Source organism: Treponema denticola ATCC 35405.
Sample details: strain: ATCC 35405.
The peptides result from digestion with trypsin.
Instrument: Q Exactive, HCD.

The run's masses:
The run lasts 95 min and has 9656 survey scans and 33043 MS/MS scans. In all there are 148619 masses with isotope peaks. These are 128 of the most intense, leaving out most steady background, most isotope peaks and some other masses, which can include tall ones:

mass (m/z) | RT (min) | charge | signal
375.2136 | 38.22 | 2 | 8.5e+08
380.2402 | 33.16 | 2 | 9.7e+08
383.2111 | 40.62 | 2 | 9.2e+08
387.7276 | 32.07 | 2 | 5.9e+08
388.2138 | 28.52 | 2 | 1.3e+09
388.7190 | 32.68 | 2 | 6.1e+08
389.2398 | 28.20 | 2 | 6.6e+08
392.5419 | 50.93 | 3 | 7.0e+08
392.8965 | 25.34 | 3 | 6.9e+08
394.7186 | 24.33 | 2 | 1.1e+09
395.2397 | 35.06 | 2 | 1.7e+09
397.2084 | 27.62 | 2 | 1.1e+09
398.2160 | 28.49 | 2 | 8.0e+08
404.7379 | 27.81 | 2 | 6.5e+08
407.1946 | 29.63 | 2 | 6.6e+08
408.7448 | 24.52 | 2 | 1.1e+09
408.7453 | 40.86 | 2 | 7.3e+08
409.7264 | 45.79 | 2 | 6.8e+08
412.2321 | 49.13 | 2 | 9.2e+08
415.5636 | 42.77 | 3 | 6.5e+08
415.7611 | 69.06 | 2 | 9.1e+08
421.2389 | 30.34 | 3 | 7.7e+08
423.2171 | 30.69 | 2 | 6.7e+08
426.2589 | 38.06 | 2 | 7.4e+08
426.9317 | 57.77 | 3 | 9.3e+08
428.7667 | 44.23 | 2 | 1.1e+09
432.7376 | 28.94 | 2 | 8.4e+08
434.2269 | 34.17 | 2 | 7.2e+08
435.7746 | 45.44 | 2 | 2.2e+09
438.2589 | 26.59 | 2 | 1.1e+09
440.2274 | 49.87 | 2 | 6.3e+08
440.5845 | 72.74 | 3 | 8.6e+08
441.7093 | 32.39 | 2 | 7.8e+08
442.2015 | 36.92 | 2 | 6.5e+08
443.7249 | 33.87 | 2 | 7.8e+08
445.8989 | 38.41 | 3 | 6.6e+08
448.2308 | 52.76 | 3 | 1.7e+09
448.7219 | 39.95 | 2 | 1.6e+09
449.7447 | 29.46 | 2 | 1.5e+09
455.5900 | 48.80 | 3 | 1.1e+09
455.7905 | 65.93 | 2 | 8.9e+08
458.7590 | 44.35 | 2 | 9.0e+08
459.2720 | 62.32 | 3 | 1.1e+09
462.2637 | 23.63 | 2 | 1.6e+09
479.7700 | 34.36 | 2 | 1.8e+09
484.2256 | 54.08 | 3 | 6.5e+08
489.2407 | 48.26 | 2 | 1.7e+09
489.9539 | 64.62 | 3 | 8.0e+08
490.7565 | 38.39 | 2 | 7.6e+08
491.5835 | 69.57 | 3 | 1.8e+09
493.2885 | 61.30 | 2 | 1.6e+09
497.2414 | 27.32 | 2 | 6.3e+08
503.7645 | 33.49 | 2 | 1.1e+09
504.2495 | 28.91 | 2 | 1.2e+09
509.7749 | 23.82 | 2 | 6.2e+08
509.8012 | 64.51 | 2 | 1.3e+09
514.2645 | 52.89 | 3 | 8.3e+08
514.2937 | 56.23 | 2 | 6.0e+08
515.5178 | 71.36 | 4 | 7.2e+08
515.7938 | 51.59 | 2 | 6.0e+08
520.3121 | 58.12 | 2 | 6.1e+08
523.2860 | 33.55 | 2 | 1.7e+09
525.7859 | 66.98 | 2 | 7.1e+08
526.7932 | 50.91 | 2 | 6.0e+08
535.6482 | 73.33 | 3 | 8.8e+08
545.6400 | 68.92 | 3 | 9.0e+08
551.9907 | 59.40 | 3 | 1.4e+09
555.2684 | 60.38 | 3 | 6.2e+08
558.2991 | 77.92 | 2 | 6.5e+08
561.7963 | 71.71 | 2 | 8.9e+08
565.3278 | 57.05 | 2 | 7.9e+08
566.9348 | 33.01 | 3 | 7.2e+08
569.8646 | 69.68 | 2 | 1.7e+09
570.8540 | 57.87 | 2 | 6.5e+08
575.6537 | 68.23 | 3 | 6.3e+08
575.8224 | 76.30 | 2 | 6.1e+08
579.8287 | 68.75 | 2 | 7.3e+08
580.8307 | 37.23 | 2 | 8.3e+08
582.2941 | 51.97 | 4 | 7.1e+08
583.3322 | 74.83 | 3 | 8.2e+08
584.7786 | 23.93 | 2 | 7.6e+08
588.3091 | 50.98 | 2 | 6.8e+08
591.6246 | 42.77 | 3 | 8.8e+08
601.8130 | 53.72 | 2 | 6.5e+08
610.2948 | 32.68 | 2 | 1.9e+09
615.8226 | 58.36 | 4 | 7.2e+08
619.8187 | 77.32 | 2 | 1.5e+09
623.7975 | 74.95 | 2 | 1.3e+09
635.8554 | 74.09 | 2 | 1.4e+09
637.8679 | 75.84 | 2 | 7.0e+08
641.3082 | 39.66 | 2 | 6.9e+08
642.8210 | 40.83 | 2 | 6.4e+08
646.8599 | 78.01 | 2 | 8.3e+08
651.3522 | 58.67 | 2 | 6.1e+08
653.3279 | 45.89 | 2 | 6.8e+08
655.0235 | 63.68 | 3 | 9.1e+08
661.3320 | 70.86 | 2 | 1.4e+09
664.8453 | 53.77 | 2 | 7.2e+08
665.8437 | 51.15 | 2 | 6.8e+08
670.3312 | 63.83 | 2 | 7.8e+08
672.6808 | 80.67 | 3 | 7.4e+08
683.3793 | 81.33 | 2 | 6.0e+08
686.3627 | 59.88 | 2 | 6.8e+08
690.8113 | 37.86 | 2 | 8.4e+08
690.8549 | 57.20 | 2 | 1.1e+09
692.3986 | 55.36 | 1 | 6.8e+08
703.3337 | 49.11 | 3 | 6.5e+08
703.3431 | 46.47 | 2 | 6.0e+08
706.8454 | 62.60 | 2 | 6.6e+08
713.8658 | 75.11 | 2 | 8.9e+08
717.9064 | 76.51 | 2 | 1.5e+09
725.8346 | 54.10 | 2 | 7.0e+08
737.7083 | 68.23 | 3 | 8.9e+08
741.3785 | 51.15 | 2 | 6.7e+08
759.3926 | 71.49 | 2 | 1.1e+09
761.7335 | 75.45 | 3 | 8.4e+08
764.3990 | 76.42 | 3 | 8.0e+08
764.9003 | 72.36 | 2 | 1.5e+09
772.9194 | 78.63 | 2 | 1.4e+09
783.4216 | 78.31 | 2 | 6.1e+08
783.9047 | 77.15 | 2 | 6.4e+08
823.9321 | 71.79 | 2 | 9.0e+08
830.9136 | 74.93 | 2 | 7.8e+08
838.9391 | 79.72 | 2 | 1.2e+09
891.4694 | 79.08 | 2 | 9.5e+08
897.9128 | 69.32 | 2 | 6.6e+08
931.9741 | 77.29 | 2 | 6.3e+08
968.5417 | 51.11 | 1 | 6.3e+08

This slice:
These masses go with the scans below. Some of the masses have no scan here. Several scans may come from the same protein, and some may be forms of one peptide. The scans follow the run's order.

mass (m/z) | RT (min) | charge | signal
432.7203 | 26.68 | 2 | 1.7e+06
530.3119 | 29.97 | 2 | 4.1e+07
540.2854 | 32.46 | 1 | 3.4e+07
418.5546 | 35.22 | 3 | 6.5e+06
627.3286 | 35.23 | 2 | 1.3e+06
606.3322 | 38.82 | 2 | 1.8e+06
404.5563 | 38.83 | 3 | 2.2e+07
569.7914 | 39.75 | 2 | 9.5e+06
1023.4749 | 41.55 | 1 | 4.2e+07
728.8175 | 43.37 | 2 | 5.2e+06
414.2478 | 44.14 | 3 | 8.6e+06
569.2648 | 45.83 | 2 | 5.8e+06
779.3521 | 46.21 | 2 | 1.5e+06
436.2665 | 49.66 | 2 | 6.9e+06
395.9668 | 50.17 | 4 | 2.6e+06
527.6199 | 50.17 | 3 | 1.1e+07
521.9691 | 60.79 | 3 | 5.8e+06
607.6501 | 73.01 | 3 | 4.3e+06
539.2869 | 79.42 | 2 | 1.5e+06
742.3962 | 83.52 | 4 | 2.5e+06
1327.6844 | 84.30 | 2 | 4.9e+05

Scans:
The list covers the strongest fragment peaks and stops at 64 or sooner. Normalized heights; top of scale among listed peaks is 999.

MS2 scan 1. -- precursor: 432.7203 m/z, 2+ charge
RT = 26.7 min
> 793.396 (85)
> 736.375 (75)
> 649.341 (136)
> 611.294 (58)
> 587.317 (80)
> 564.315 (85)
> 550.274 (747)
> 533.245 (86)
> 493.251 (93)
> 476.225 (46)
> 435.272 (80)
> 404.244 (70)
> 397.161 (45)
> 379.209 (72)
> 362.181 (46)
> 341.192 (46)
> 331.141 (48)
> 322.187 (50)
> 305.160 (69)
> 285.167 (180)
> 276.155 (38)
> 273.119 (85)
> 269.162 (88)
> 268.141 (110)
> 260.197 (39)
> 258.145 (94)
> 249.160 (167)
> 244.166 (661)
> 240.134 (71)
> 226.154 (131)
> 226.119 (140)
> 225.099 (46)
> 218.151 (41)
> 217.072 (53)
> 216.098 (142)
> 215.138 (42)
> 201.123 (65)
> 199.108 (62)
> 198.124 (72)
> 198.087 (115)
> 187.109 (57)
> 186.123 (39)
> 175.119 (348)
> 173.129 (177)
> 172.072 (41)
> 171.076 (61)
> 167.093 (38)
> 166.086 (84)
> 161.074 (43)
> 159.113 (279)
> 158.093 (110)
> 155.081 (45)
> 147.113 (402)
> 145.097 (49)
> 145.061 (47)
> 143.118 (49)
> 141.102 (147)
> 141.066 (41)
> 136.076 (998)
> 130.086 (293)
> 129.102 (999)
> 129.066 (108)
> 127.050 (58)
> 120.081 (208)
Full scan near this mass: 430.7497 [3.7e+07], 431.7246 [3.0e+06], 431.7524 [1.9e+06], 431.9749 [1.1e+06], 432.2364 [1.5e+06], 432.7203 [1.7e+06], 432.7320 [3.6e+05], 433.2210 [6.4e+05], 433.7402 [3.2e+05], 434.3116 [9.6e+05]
Assigned peaks: 120.08 (F immonium), 129.07 (b2), 158.09 (y1-NH3), 175.12 (y1), 198.09 (b3-H2O), 216.10 (b3), 305.16 (y2-NH3), 322.19 (y2), 362.18 (y3-NH3), 379.21 (y3), 476.23 (y4-NH3), 493.25 (y4), 533.25 (y5-NH3), 550.27 (y5), 649.34 (y6), 736.38 (y7), 793.40 (y8)
Best hit: AGSVGNGFR
Conf.: 99%

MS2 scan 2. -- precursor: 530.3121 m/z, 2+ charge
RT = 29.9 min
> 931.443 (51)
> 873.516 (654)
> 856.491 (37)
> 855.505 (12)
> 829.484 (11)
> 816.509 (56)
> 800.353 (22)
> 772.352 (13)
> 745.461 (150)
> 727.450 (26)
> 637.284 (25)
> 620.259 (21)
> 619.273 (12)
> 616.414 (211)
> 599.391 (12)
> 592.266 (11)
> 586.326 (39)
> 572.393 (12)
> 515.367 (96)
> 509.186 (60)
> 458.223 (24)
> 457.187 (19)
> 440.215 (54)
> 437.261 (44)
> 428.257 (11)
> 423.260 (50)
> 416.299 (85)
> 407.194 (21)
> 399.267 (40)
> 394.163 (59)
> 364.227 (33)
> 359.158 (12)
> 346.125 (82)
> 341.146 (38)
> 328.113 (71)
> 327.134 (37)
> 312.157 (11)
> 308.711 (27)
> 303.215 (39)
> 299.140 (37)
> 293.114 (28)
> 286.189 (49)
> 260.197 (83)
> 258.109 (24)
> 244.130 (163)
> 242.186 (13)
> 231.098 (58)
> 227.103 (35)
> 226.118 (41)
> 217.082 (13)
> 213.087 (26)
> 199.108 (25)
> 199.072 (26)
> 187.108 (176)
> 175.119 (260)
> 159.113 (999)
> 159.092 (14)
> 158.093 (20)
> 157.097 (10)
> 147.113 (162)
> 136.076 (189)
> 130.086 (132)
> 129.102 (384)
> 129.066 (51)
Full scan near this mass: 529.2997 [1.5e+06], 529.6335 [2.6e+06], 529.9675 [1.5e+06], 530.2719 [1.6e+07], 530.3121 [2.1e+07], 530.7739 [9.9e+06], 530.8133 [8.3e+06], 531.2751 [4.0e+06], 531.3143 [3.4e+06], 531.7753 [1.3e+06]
Assigned peaks: 129.07 (internal GA), 129.10 (internal VG-CO), 157.10 (internal VG), 158.09 (y1-NH3), 159.11 (a2), 175.12 (y1), 187.11 (b2), 213.09 (internal ET-H2O), 226.12 (b3-H2O), 231.10 (internal ET), 242.19 (internal IK), 244.13 (b3), 258.11 (internal GAE), 286.19 (y2-NH3), 303.22 (y2), 308.71 (y5^2), 359.16 (internal GAET), 364.23 (y6-H2O^2), 416.30 (y3), 428.26 (y8-H2O^2), 437.26 (y8^2), 515.37 (y4), 599.39 (y5-NH3), 616.41 (y5), 727.45 (y6-H2O), 745.46 (y6), 855.51 (y8-H2O), 856.49 (y8-NH3), 873.52 (y8)
Best hit: SVGAETVIKR
Conf.: 99%
Probably co-isolated: KDTEYYLK/2 at m/z 530.27, with 147.11 (y1), 260.20 (y2), 423.26 (y3), 586.33 (y4), 637.28 (b5), 800.35 (b6), 931.44 (y7)

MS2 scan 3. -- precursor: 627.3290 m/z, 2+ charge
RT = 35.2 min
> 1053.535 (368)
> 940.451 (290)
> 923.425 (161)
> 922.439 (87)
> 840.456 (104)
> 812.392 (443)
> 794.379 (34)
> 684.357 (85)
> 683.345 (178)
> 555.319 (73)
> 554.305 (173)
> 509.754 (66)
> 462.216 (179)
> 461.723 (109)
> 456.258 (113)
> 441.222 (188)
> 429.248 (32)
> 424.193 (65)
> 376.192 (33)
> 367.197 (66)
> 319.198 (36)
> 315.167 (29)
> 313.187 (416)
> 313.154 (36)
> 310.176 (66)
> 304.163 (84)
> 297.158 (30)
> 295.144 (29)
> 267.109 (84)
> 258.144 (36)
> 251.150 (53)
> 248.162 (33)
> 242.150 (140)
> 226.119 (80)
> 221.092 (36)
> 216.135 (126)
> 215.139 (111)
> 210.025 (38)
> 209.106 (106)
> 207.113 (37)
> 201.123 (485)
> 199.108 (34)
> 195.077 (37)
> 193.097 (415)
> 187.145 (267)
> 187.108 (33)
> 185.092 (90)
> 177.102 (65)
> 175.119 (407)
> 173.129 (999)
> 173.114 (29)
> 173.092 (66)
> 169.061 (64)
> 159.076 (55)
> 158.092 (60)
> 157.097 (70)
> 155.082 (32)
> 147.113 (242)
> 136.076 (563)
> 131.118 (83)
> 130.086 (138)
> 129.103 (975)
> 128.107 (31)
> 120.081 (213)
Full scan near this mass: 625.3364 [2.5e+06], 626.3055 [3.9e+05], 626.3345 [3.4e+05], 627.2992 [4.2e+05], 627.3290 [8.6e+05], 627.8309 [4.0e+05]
Assigned peaks: 158.09 (y1-NH3), 173.13 (a2), 175.12 (y1), 201.12 (b2), 242.15 (internal IQ), 251.15 (internal IH), 267.11 (internal HE), 304.16 (y2), 424.19 (y3-NH3), 441.22 (y3), 461.72 (y7-H2O^2), 462.22 (y7-NH3^2), 554.31 (y4), 683.35 (y5), 794.38 (y6-H2O), 812.39 (y6), 922.44 (y7-H2O), 923.43 (y7-NH3), 940.45 (y7), 1053.54 (y8)
Best hit: TVIQEEIHER
Conf.: 99%

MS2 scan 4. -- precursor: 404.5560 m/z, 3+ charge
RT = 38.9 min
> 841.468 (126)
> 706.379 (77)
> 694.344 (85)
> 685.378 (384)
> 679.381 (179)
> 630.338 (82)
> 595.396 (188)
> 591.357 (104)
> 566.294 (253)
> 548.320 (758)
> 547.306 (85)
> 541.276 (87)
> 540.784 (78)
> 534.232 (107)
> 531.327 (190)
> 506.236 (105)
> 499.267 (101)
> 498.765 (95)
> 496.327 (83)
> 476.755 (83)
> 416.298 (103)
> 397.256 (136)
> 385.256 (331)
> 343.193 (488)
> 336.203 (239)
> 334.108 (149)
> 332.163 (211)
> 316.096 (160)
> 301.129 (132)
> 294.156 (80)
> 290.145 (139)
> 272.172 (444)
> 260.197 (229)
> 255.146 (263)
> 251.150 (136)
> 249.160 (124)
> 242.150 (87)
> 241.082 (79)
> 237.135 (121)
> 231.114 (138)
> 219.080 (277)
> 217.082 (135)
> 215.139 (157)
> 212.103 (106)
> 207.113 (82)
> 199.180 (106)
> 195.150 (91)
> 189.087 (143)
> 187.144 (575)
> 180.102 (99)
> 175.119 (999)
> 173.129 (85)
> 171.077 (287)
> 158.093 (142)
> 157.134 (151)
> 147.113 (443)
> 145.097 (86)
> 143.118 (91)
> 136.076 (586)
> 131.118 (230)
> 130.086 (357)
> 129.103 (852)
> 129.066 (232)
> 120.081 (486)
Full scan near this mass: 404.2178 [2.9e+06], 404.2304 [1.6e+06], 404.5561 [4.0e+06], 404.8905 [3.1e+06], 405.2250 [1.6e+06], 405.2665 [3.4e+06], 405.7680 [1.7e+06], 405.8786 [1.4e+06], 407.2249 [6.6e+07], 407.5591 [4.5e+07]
Assigned peaks: 136.08 (Y immonium), 158.09 (y1-NH3), 175.12 (y1), 242.15 (b2), 255.15 (y2-NH3), 272.17 (y2), 294.16 (internal GVH), 343.19 (y5^2), 385.26 (y3), 476.76 (y8-H2O^2), 540.78 (y9-H2O^2), 541.28 (y9-NH3^2), 548.32 (y4), 685.38 (y5), 841.47 (y7)
Best hit: LQEGVHYIPR
Conf.: 99%

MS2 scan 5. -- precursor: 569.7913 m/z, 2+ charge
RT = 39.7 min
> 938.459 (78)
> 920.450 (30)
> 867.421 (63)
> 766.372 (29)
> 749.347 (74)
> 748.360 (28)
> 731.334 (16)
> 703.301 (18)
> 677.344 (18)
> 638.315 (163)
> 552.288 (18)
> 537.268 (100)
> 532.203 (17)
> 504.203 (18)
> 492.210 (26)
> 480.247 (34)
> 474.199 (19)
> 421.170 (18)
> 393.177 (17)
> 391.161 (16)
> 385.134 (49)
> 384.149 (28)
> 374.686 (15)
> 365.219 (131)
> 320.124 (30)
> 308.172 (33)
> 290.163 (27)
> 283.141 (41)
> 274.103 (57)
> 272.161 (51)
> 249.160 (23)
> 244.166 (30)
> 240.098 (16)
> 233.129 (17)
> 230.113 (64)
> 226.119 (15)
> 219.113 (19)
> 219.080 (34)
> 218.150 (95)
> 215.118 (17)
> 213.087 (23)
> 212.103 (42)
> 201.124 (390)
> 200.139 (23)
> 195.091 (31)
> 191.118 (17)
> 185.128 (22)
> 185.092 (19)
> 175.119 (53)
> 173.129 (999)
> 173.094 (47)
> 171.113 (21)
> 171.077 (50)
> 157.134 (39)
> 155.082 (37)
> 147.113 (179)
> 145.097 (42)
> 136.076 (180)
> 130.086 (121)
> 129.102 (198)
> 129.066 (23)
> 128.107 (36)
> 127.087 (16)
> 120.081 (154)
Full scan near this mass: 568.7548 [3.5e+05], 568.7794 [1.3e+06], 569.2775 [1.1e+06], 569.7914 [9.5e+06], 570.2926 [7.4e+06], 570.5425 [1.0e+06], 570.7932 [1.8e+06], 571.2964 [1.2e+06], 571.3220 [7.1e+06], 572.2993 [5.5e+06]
Assigned peaks: 120.08 (F immonium), 129.10 (y1-H2O), 130.09 (y1-NH3), 147.11 (y1), 157.13 (internal LA-CO), 173.13 (a2), 185.13 (internal LA), 191.12 (internal FA-CO), 200.14 (y2-H2O), 201.12 (b2), 212.10 (internal TQ-H2O), 218.15 (y2), 219.11 (internal FA), 230.11 (internal TQ), 244.17 (a3), 272.16 (b3), 274.10 (internal TGD), 320.12 (internal GDF), 365.22 (y3), 374.69 (y7-H2O^2), 391.16 (internal GDFA), 421.17 (internal TGDF), 480.25 (y4), 537.27 (y5), 638.32 (y6), 748.36 (y7-H2O), 749.35 (y7-NH3), 766.37 (y7), 867.42 (y8), 920.45 (y9-H2O), 938.46 (y9)
Best hit: SLATQTGDFAK
Conf.: 99%

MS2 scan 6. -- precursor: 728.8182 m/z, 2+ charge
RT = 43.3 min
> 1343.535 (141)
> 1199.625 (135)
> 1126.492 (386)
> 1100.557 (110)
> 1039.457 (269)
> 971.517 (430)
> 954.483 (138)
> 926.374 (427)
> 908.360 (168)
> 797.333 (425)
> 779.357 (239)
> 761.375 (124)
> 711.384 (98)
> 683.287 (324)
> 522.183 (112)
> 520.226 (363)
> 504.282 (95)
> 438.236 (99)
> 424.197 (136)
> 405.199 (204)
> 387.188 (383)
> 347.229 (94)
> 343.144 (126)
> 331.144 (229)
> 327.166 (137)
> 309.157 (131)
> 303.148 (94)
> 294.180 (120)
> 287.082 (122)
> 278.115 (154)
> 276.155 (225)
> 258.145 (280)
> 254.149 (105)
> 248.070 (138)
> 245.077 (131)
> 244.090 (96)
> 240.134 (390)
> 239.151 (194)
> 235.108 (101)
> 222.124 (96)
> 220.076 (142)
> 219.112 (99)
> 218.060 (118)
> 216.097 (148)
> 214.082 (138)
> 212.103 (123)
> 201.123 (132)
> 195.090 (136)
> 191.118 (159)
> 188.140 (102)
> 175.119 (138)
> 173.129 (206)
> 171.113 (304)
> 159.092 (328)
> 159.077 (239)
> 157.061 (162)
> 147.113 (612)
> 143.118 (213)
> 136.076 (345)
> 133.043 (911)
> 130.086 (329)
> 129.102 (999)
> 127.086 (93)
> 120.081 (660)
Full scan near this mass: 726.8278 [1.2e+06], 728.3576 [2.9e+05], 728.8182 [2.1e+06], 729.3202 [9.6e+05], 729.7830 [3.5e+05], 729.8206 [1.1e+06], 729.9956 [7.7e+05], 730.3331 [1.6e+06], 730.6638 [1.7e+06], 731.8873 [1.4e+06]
Assigned peaks: 129.10 (y1-H2O), 130.09 (y1-NH3), 133.04 (C(cam) immonium), 136.08 (Y immonium), 143.12 (a2), 147.11 (y1), 171.11 (b2), 258.15 (y2-H2O), 276.16 (y2), 303.15 (a3), 331.14 (b3), 387.19 (y3-H2O), 405.20 (y3), 520.23 (y4), 522.18 (internal ENYD), 683.29 (y5), 797.33 (y6), 908.36 (y7-H2O), 926.37 (y7), 1039.46 (y8), 1126.49 (y9), 1343.54 (y11)
Best hit: LGC(+57.02)SLENYDEEK
Conf.: 99%

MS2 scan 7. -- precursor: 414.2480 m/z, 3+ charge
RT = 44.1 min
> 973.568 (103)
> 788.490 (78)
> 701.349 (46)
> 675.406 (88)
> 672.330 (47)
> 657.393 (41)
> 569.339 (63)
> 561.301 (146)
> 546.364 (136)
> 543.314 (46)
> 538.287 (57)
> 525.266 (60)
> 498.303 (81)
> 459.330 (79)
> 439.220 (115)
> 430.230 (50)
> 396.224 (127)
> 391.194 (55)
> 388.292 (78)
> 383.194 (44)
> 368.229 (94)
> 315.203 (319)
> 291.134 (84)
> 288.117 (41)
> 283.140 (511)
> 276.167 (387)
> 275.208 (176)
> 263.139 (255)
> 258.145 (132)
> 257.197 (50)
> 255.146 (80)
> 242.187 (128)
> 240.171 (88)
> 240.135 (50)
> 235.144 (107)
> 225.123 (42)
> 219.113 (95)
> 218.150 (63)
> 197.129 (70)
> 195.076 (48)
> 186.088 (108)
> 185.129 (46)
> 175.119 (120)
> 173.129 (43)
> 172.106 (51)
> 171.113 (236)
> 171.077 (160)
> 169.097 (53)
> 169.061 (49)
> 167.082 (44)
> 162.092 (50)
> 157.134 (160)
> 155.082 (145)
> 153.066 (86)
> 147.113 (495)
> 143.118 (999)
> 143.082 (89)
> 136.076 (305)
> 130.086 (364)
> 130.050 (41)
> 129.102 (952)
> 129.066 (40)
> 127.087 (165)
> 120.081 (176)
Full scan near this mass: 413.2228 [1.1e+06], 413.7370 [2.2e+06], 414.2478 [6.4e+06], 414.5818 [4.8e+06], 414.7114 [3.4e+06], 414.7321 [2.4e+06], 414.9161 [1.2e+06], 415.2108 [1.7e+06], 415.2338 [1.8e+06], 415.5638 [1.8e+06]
Assigned peaks: 129.10 (y1-H2O), 130.09 (y1-NH3), 143.12 (a2), 147.11 (y1), 171.11 (b2), 240.17 (a3), 257.20 (y2-H2O), 275.21 (y2), 283.14 (internal PGQ), 288.12 (internal ESA), 388.29 (y3), 396.22 (internal PGQL), 459.33 (y4), 525.27 (internal PGQLE), 546.36 (y5), 657.39 (y6-H2O), 675.41 (y6), 788.49 (y7), 973.57 (y9)
Best hit: AVPGQLESALKK
Conf.: 99%

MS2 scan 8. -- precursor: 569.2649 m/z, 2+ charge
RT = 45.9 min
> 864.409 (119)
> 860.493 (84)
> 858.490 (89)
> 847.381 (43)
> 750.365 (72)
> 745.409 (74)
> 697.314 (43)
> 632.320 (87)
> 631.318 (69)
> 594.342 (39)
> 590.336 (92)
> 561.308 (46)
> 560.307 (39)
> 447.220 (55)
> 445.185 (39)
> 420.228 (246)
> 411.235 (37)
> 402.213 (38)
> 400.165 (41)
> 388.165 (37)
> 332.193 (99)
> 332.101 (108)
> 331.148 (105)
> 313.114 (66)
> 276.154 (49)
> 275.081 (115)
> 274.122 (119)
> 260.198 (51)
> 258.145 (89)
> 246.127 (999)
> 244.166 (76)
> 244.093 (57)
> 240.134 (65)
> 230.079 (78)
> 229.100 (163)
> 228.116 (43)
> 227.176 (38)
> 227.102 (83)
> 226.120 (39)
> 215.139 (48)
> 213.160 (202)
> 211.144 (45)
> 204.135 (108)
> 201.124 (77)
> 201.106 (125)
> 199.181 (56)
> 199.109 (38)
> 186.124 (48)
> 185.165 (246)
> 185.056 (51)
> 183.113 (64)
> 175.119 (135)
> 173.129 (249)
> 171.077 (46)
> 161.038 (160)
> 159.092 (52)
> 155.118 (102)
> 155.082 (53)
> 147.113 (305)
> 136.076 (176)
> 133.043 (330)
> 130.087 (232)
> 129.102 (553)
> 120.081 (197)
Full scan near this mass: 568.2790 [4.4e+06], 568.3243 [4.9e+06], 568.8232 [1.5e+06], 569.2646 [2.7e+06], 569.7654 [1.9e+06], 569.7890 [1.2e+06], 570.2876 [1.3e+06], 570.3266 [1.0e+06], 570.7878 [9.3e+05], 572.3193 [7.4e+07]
Assigned peaks: 129.10 (y1-H2O), 130.09 (y1-NH3), 133.04 (a1), 147.11 (y1), 246.13 (a2), 260.20 (y2), 274.12 (b2), 332.10 (internal NC(+57.02)G), 388.17 (b3), 420.23 (y3), 445.19 (internal INC(+57.02)G), 590.34 (y5), 750.37 (y6), 847.38 (y7-NH3), 864.41 (y7)
Best hit: C(+57.02)INC(+57.02)GIC(+57.02)LK
Conf.: 99%

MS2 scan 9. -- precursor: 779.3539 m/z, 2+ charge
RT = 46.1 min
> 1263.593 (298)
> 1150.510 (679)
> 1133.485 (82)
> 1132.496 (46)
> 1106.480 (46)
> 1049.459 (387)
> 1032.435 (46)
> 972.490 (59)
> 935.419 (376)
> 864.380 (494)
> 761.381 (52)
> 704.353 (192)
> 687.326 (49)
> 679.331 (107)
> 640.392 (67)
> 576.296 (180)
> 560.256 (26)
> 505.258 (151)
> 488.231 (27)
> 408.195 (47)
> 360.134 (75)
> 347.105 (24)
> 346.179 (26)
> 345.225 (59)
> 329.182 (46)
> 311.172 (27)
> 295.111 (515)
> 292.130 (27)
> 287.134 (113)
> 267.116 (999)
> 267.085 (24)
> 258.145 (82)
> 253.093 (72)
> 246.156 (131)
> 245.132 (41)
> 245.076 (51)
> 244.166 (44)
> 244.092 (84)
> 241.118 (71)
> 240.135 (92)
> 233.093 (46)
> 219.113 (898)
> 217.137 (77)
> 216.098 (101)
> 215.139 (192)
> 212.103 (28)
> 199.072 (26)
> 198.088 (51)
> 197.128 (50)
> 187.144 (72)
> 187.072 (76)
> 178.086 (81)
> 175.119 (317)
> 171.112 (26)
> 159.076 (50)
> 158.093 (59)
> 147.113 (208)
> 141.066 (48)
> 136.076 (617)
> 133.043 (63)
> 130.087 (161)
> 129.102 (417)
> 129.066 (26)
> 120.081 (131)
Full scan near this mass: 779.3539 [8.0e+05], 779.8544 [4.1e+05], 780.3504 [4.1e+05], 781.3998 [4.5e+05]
Assigned peaks: 133.04 (C(cam) immonium), 136.08 (Y immonium), 158.09 (y1-NH3), 171.11 (internal VA), 175.12 (y1), 187.14 (internal IT-CO), 197.13 (internal IT-H2O), 198.09 (internal TN-H2O), 215.14 (internal IT), 216.10 (internal TN), 217.14 (internal MI-CO), 245.13 (internal MI), 246.16 (y2), 267.12 (a2), 287.13 (internal TNA), 295.11 (b2), 311.17 (internal ITN-H2O), 329.18 (internal ITN), 345.23 (y3), 346.18 (internal MIT), 360.13 (internal AC(+57.02)Q), 408.20 (b3), 488.23 (y4-NH3), 505.26 (y4), 576.30 (y5), 687.33 (y6-NH3), 704.35 (y6), 864.38 (y7), 935.42 (y8), 1032.44 (y9-NH3), 1049.46 (y9), 1132.50 (y10-H2O), 1133.49 (y10-NH3), 1150.51 (y10), 1263.59 (y11)
Best hit: YMITNAC(+57.02)QAC(+57.02)VAR
Conf.: 99%

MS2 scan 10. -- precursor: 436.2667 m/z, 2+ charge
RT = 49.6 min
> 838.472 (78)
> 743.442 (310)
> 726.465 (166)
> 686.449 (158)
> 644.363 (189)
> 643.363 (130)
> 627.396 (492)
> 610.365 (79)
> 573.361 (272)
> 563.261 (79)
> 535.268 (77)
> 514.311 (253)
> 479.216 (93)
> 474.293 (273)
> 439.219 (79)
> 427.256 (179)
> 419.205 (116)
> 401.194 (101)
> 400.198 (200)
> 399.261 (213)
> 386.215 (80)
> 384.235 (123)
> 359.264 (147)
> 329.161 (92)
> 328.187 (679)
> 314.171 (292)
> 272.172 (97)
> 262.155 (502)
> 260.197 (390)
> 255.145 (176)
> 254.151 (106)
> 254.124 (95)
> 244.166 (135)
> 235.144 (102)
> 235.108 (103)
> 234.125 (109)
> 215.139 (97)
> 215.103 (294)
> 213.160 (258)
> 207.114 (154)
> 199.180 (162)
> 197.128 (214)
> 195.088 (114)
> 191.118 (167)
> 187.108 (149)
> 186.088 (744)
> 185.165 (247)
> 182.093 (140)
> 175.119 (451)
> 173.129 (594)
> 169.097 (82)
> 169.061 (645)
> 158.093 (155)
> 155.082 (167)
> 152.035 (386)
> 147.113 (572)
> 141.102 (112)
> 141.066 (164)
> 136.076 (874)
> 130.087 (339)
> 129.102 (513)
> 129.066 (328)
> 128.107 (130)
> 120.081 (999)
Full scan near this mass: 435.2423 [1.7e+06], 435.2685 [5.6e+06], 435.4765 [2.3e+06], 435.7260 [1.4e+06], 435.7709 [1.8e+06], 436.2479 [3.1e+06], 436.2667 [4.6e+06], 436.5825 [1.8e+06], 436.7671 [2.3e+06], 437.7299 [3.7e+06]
Assigned peaks: 129.10 (y1-H2O), 130.09 (y1-NH3), 147.11 (y1), 158.09 (a2), 169.06 (b2-NH3), 186.09 (b2), 260.20 (y2), 314.17 (internal VDV), 328.19 (internal IVD), 359.26 (y3), 427.26 (internal IVDV), 474.29 (y4), 573.36 (y5), 686.45 (y6)
Best hit: GQIVDVIK
Conf.: 99%

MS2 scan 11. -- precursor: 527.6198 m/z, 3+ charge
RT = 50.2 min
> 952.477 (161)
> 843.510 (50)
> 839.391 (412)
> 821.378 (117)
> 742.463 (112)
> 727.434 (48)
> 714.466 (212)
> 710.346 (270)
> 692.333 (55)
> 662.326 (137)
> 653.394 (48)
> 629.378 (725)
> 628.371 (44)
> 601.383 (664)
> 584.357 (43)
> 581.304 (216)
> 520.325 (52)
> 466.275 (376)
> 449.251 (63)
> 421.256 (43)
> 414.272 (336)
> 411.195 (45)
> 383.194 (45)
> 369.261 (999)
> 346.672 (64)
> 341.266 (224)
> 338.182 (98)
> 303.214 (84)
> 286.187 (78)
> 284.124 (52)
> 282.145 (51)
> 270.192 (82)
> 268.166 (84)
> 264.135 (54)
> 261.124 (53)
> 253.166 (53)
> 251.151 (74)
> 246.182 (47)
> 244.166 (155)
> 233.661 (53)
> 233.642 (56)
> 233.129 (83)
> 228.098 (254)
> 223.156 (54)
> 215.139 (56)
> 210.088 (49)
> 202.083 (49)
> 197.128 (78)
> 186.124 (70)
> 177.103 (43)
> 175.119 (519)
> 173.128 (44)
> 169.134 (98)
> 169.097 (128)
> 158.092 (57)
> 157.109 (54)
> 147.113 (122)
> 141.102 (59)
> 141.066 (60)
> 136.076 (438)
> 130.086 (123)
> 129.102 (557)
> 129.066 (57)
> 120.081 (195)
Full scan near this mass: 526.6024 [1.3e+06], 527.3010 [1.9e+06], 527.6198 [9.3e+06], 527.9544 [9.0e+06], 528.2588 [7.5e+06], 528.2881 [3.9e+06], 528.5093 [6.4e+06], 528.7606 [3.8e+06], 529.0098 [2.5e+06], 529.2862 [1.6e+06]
Assigned peaks: 136.08 (Y immonium), 157.11 (y1-H2O), 158.09 (y1-NH3), 169.13 (internal VP-CO), 175.12 (y1), 197.13 (internal VP), 233.13 (internal PY-CO), 233.64 (y3^2), 233.66 (b4^2), 253.17 (b2-NH3), 261.12 (internal PY), 270.19 (b2), 286.19 (y2-NH3), 303.21 (y2), 341.27 (a3), 346.67 (y5-H2O^2), 369.26 (b3), 411.20 (y6-H2O^2), 449.25 (y3-NH3), 466.28 (y3), 581.30 (y4), 601.38 (a5), 629.38 (b5), 692.33 (y5-H2O), 710.35 (y5), 714.47 (a6), 742.46 (b6), 821.38 (y6-H2O), 839.39 (y6), 952.48 (y7)
Best hit: RLVPYLEEDYKR
Conf.: 99%

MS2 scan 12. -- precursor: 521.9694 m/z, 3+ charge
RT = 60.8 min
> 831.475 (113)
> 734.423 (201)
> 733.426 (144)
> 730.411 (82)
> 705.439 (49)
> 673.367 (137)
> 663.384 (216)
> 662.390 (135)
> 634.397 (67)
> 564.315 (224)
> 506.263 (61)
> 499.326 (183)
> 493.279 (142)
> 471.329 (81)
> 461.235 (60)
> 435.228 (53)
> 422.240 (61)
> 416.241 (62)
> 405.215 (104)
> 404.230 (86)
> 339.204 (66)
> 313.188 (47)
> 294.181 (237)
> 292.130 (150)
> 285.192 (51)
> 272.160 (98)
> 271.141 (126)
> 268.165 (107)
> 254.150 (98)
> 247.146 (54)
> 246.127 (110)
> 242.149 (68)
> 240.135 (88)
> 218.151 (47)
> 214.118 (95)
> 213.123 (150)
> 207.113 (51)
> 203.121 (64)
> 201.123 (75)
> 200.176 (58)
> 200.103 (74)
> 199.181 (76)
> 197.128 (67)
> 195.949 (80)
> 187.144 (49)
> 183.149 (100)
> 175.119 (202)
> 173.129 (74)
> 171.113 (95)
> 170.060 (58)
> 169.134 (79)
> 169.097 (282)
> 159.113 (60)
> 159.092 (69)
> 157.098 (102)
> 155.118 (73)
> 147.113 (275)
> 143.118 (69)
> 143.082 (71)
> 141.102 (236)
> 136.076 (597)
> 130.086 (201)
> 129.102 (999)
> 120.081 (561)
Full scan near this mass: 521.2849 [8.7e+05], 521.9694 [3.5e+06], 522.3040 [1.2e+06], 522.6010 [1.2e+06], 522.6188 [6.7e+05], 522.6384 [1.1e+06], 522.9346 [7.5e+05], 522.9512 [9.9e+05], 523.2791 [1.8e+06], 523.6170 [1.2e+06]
Assigned peaks: 120.08 (F immonium), 129.10 (y1-H2O), 130.09 (y1-NH3), 136.08 (Y immonium), 141.10 (internal AP-CO), 143.08 (internal AA), 143.12 (internal AV-CO), 147.11 (y1), 169.10 (internal AP), 171.11 (internal AV), 200.10 (internal AQ), 200.18 (a2), 240.14 (internal APA), 242.15 (internal AVA), 254.15 (internal SAL-H2O), 268.17 (internal PAV), 271.14 (internal AAQ), 272.16 (internal SAL), 294.18 (y2), 313.19 (internal AVAA), 339.20 (internal APAV), 404.23 (y3-H2O), 405.22 (y3-NH3), 416.24 (y8^2), 422.24 (y3), 435.23 (internal SALY), 471.33 (a5), 493.28 (y4), 499.33 (b5), 564.32 (y5), 634.40 (a6), 662.39 (b6), 663.38 (y6), 733.43 (b7), 734.42 (y7), 831.48 (y8)
Best hit: KVSALYAPAVAAQFK
Conf.: 99%

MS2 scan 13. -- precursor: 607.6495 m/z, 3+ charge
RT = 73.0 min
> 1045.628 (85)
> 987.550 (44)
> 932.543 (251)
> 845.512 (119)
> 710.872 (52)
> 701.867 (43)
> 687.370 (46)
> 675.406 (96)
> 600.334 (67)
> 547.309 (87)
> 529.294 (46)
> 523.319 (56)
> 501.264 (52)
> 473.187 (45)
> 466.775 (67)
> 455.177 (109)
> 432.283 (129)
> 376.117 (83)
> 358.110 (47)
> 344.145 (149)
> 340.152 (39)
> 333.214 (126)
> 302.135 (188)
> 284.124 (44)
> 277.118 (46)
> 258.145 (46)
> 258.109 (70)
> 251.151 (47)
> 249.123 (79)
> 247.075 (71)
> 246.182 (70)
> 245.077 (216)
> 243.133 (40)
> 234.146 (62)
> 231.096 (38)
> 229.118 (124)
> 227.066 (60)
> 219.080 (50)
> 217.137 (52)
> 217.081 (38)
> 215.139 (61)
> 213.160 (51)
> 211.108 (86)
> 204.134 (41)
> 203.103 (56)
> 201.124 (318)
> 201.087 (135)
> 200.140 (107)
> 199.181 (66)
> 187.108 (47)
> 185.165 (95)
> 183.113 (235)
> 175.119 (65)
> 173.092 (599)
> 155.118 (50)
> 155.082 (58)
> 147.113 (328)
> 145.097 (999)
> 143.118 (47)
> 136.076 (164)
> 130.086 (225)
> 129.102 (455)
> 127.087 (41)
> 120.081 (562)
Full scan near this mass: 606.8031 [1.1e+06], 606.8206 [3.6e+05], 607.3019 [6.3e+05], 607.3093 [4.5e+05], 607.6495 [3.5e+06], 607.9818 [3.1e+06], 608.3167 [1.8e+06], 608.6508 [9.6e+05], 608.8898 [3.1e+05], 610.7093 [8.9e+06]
Assigned peaks: 129.10 (y1-H2O), 130.09 (y1-NH3), 145.10 (a2), 147.11 (y1), 155.08 (b2-H2O), 173.09 (b2), 183.11 (internal LS-H2O), 187.11 (internal VS), 201.09 (internal AE), 201.12 (internal LS), 211.11 (internal EV-H2O), 217.08 (internal ED-CO), 219.08 (internal DM-CO), 227.07 (internal ED-H2O), 229.12 (internal EV), 245.08 (internal ED), 246.18 (y2), 247.08 (internal DM), 258.15 (internal LSG), 284.12 (b3-H2O), 302.14 (b3), 333.21 (y3), 344.15 (internal VED), 358.11 (internal EDM-H2O), 376.12 (internal EDM), 432.28 (y4), 466.78 (y9^2), 473.19 (internal EVED), 523.32 (y10^2), 529.29 (y5-H2O), 547.31 (y5), 675.41 (y6), 701.87 (y13-H2O^2), 710.87 (y13^2), 845.51 (y8), 932.54 (y9), 1045.63 (y10)
Best hit: TAEVEDMLSGIKDVSVK
Conf.: 99%

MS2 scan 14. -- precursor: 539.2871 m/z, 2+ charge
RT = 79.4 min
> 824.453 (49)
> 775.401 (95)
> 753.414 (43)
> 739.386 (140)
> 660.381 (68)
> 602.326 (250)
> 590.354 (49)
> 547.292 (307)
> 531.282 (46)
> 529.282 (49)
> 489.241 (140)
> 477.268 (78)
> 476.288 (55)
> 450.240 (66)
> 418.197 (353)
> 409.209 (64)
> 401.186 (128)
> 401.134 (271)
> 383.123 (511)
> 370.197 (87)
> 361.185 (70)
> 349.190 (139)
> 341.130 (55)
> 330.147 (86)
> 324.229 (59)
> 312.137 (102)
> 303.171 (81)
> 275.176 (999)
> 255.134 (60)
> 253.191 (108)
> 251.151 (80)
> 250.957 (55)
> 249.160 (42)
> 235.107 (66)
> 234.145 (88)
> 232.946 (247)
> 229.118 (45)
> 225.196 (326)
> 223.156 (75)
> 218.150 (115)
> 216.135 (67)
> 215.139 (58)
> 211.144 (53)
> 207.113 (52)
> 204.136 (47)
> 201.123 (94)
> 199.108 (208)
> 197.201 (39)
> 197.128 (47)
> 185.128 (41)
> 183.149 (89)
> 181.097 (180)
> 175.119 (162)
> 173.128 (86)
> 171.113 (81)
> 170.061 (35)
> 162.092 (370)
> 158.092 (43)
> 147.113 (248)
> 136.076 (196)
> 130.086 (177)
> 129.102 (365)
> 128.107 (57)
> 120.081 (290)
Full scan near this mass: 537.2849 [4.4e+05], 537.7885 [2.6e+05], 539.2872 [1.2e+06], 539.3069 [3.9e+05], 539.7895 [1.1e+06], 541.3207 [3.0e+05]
Assigned peaks: 129.10 (y1-H2O), 130.09 (y1-NH3), 136.08 (Y immonium), 147.11 (y1), 162.09 (a1), 201.12 (y2-NH3), 218.15 (y2), 275.18 (a2), 303.17 (b2), 312.14 (internal PTM-H2O), 330.15 (internal PTM), 349.19 (y3), 401.19 (internal PTMA), 418.20 (b3), 450.24 (y4), 529.28 (y5-H2O), 531.28 (b4), 547.29 (y5), 660.38 (y6), 775.40 (y7)
Best hit: (+26.02)-YIDLPTMAK
Conf.: 90%

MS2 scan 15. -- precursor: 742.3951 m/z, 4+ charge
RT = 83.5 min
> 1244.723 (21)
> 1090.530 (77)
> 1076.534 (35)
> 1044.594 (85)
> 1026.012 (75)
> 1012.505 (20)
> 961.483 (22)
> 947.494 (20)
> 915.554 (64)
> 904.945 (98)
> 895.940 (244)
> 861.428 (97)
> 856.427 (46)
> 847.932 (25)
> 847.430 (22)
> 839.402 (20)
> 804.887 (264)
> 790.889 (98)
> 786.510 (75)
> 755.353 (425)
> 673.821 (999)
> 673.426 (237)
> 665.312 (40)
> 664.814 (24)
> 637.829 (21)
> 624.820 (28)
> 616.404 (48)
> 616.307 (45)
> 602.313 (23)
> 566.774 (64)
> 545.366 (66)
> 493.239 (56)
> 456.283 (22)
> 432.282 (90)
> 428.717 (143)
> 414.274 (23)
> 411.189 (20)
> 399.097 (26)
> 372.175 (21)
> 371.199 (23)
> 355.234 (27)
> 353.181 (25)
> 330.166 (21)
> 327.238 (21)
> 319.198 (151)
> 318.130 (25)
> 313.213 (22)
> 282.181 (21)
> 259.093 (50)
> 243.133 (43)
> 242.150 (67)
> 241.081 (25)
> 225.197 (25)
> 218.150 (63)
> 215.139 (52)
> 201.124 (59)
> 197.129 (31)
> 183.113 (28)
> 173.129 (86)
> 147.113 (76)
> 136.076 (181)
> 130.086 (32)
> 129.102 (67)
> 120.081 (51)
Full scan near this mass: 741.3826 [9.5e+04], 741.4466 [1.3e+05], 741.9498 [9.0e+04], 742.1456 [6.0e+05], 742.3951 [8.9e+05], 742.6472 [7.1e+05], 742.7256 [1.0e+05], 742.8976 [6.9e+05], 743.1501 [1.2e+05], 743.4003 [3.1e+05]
Assigned peaks: 120.08 (F immonium), 129.10 (y1-H2O), 130.09 (y1-NH3), 136.08 (Y immonium), 147.11 (y1), 197.13 (internal LT-H2O), 201.12 (y2-NH3), 215.14 (internal LT), 218.15 (y2), 241.08 (internal EE-H2O), 242.15 (internal LGA), 243.13 (internal LE), 259.09 (internal EE), 313.21 (b2), 319.20 (y3), 330.17 (internal SIE), 355.23 (internal LGAL), 372.18 (internal IEE), 414.27 (y4-H2O), 428.72 (b7^2), 432.28 (y4), 493.24 (b8^2), 545.37 (y5), 566.77 (b9^2), 616.31 (b10^2), 616.40 (y6), 664.81 (b11-H2O^2), 665.31 (b11-NH3^2), 673.43 (y7), 673.82 (b11^2), 755.35 (b12^2), 786.51 (y8), 804.89 (b13^2), 839.40 (b7-NH3), 856.43 (b7), 861.43 (b14^2), 895.94 (b15-H2O^2), 904.95 (b15^2), 915.55 (y9), 961.48 (b16^2), 1026.01 (b17^2), 1044.59 (y10), 1090.53 (b18^2)
Best hit: RREGLEDEFVDYVLSIEELGALLTAK picked at isotope +1
Conf.: 99%

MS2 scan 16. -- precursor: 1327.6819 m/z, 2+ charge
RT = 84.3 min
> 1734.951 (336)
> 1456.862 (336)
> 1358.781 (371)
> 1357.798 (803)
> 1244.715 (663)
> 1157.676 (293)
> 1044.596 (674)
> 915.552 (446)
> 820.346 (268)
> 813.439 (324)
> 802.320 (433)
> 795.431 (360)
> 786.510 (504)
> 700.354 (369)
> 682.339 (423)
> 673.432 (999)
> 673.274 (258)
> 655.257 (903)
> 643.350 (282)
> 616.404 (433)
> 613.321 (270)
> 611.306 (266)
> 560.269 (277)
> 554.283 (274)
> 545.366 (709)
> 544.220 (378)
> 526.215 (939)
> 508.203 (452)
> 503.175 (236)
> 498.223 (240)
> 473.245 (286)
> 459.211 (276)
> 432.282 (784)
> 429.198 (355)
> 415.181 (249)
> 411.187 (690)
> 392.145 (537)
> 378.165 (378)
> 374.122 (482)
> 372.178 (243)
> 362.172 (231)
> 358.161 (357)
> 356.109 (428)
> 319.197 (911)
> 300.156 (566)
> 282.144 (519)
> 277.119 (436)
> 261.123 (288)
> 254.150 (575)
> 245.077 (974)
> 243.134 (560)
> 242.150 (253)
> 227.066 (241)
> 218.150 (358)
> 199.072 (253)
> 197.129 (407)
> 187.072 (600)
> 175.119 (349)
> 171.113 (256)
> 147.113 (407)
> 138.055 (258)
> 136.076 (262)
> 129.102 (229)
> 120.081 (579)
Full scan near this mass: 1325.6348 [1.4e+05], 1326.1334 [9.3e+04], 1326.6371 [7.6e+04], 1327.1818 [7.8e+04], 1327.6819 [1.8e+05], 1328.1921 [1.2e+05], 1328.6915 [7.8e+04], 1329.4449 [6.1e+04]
Assigned peaks: 120.08 (F immonium), 129.10 (y1-H2O), 136.08 (Y immonium), 147.11 (y1), 171.11 (internal GL), 187.07 (b2), 218.15 (y2), 227.07 (internal ED-H2O), 242.15 (internal LGA), 243.13 (internal LE), 245.08 (internal ED), 277.12 (internal EF), 282.14 (b3-H2O), 300.16 (b3), 319.20 (y3), 356.11 (internal EDE-H2O), 358.16 (internal LED), 362.17 (internal FVD), 372.18 (internal IEE), 374.12 (internal EDE), 378.17 (internal VDY), 392.15 (internal DEF), 411.19 (b4-H2O), 415.18 (internal GLED), 429.20 (b4), 432.28 (y4), 459.21 (internal SIEE), 526.22 (b5-H2O), 544.22 (b5), 545.37 (y5), 616.40 (y6), 655.26 (b6-H2O), 673.27 (b6), 673.43 (y7), 786.51 (y8), 802.32 (b7-H2O), 820.35 (b7), 915.55 (y9), 1044.60 (y10), 1157.68 (y11), 1244.72 (y12), 1357.80 (y13), 1456.86 (y14), 1734.95 (y16)
Best hit: EGLEDEFVDYVLSIEELGALLTAK picked at isotope +1
Conf.: 99%

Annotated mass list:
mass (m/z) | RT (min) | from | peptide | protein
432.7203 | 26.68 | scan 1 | AGSVGNGFR | Methyl-accepting chemotaxis protein (Q73JT9)
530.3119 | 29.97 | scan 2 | SVGAETVIKR | arcB
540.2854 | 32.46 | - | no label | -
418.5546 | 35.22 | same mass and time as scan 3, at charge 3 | TVIQEEIHER | Methyl-accepting chemotaxis protein (Q73JT9)
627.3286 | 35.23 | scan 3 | TVIQEEIHER | Methyl-accepting chemotaxis protein (Q73JT9)
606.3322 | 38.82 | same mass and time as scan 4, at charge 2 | LQEGVHYIPR | Fe-hydrogenase large subunit family protein (Q73N78)
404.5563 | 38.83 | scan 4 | LQEGVHYIPR | Fe-hydrogenase large subunit family protein (Q73N78)
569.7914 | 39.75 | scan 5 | SLATQTGDFAK | Methyl-accepting chemotaxis protein (Q73JT9)
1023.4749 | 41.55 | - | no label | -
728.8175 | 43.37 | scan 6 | LGC(+57.02)SLENYDEEK | Fe-hydrogenase large subunit family protein (Q73N78)
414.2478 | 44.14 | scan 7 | AVPGQLESALKK | Fe-hydrogenase large subunit family protein (Q73N78)
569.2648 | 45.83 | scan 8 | C(+57.02)INC(+57.02)GIC(+57.02)LK | Fe-hydrogenase large subunit family protein (Q73N78)
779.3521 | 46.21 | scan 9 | YMITNAC(+57.02)QAC(+57.02)VAR | Fe-hydrogenase large subunit family protein (Q73N78)
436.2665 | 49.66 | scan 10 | GQIVDVIK | Fe-hydrogenase large subunit family protein (Q73N78)
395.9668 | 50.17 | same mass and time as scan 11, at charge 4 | RLVPYLEEDYKR | arcB
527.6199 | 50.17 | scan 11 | RLVPYLEEDYKR | arcB
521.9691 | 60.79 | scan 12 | KVSALYAPAVAAQFK | Fe-hydrogenase large subunit family protein (Q73N78)
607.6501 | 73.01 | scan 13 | TAEVEDMLSGIKDVSVK | Methyl-accepting chemotaxis protein (Q73JT9)
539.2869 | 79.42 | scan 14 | (+26.02)-YIDLPTMAK | arcB
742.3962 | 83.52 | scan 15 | RREGLEDEFVDYVLSIEELGALLTAK picked at isotope +1 | Fe-hydrogenase large subunit family protein (Q73N78)
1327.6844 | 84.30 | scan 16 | EGLEDEFVDYVLSIEELGALLTAK picked at isotope +1 | Fe-hydrogenase large subunit family protein (Q73N78)

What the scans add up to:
- Scans 1, 3, 5 and 13: 4 peptides of Methyl-accepting chemotaxis protein (TDE_2496, Q73JT9). These scans cover residues 44-53, 78-94, 109-117 and 125-135 of its 242 residues.
- Scans 2, 11 and 14: 3 peptides of Ornithine cyclodeaminase (arcB, Q73J22). These scans cover residues 6-14 and 18-38 of its 339 residues.
- Scans 4, 6, 7, 8, 9, 10, 12, 15 and 16: 9 peptides of Fe-hydrogenase large subunit family protein (TDE_1277, Q73N78). These scans cover residues 28-37, 66-77, 112-124, 149-157, 214-221, 228-254 and 345-370 of its 493 residues.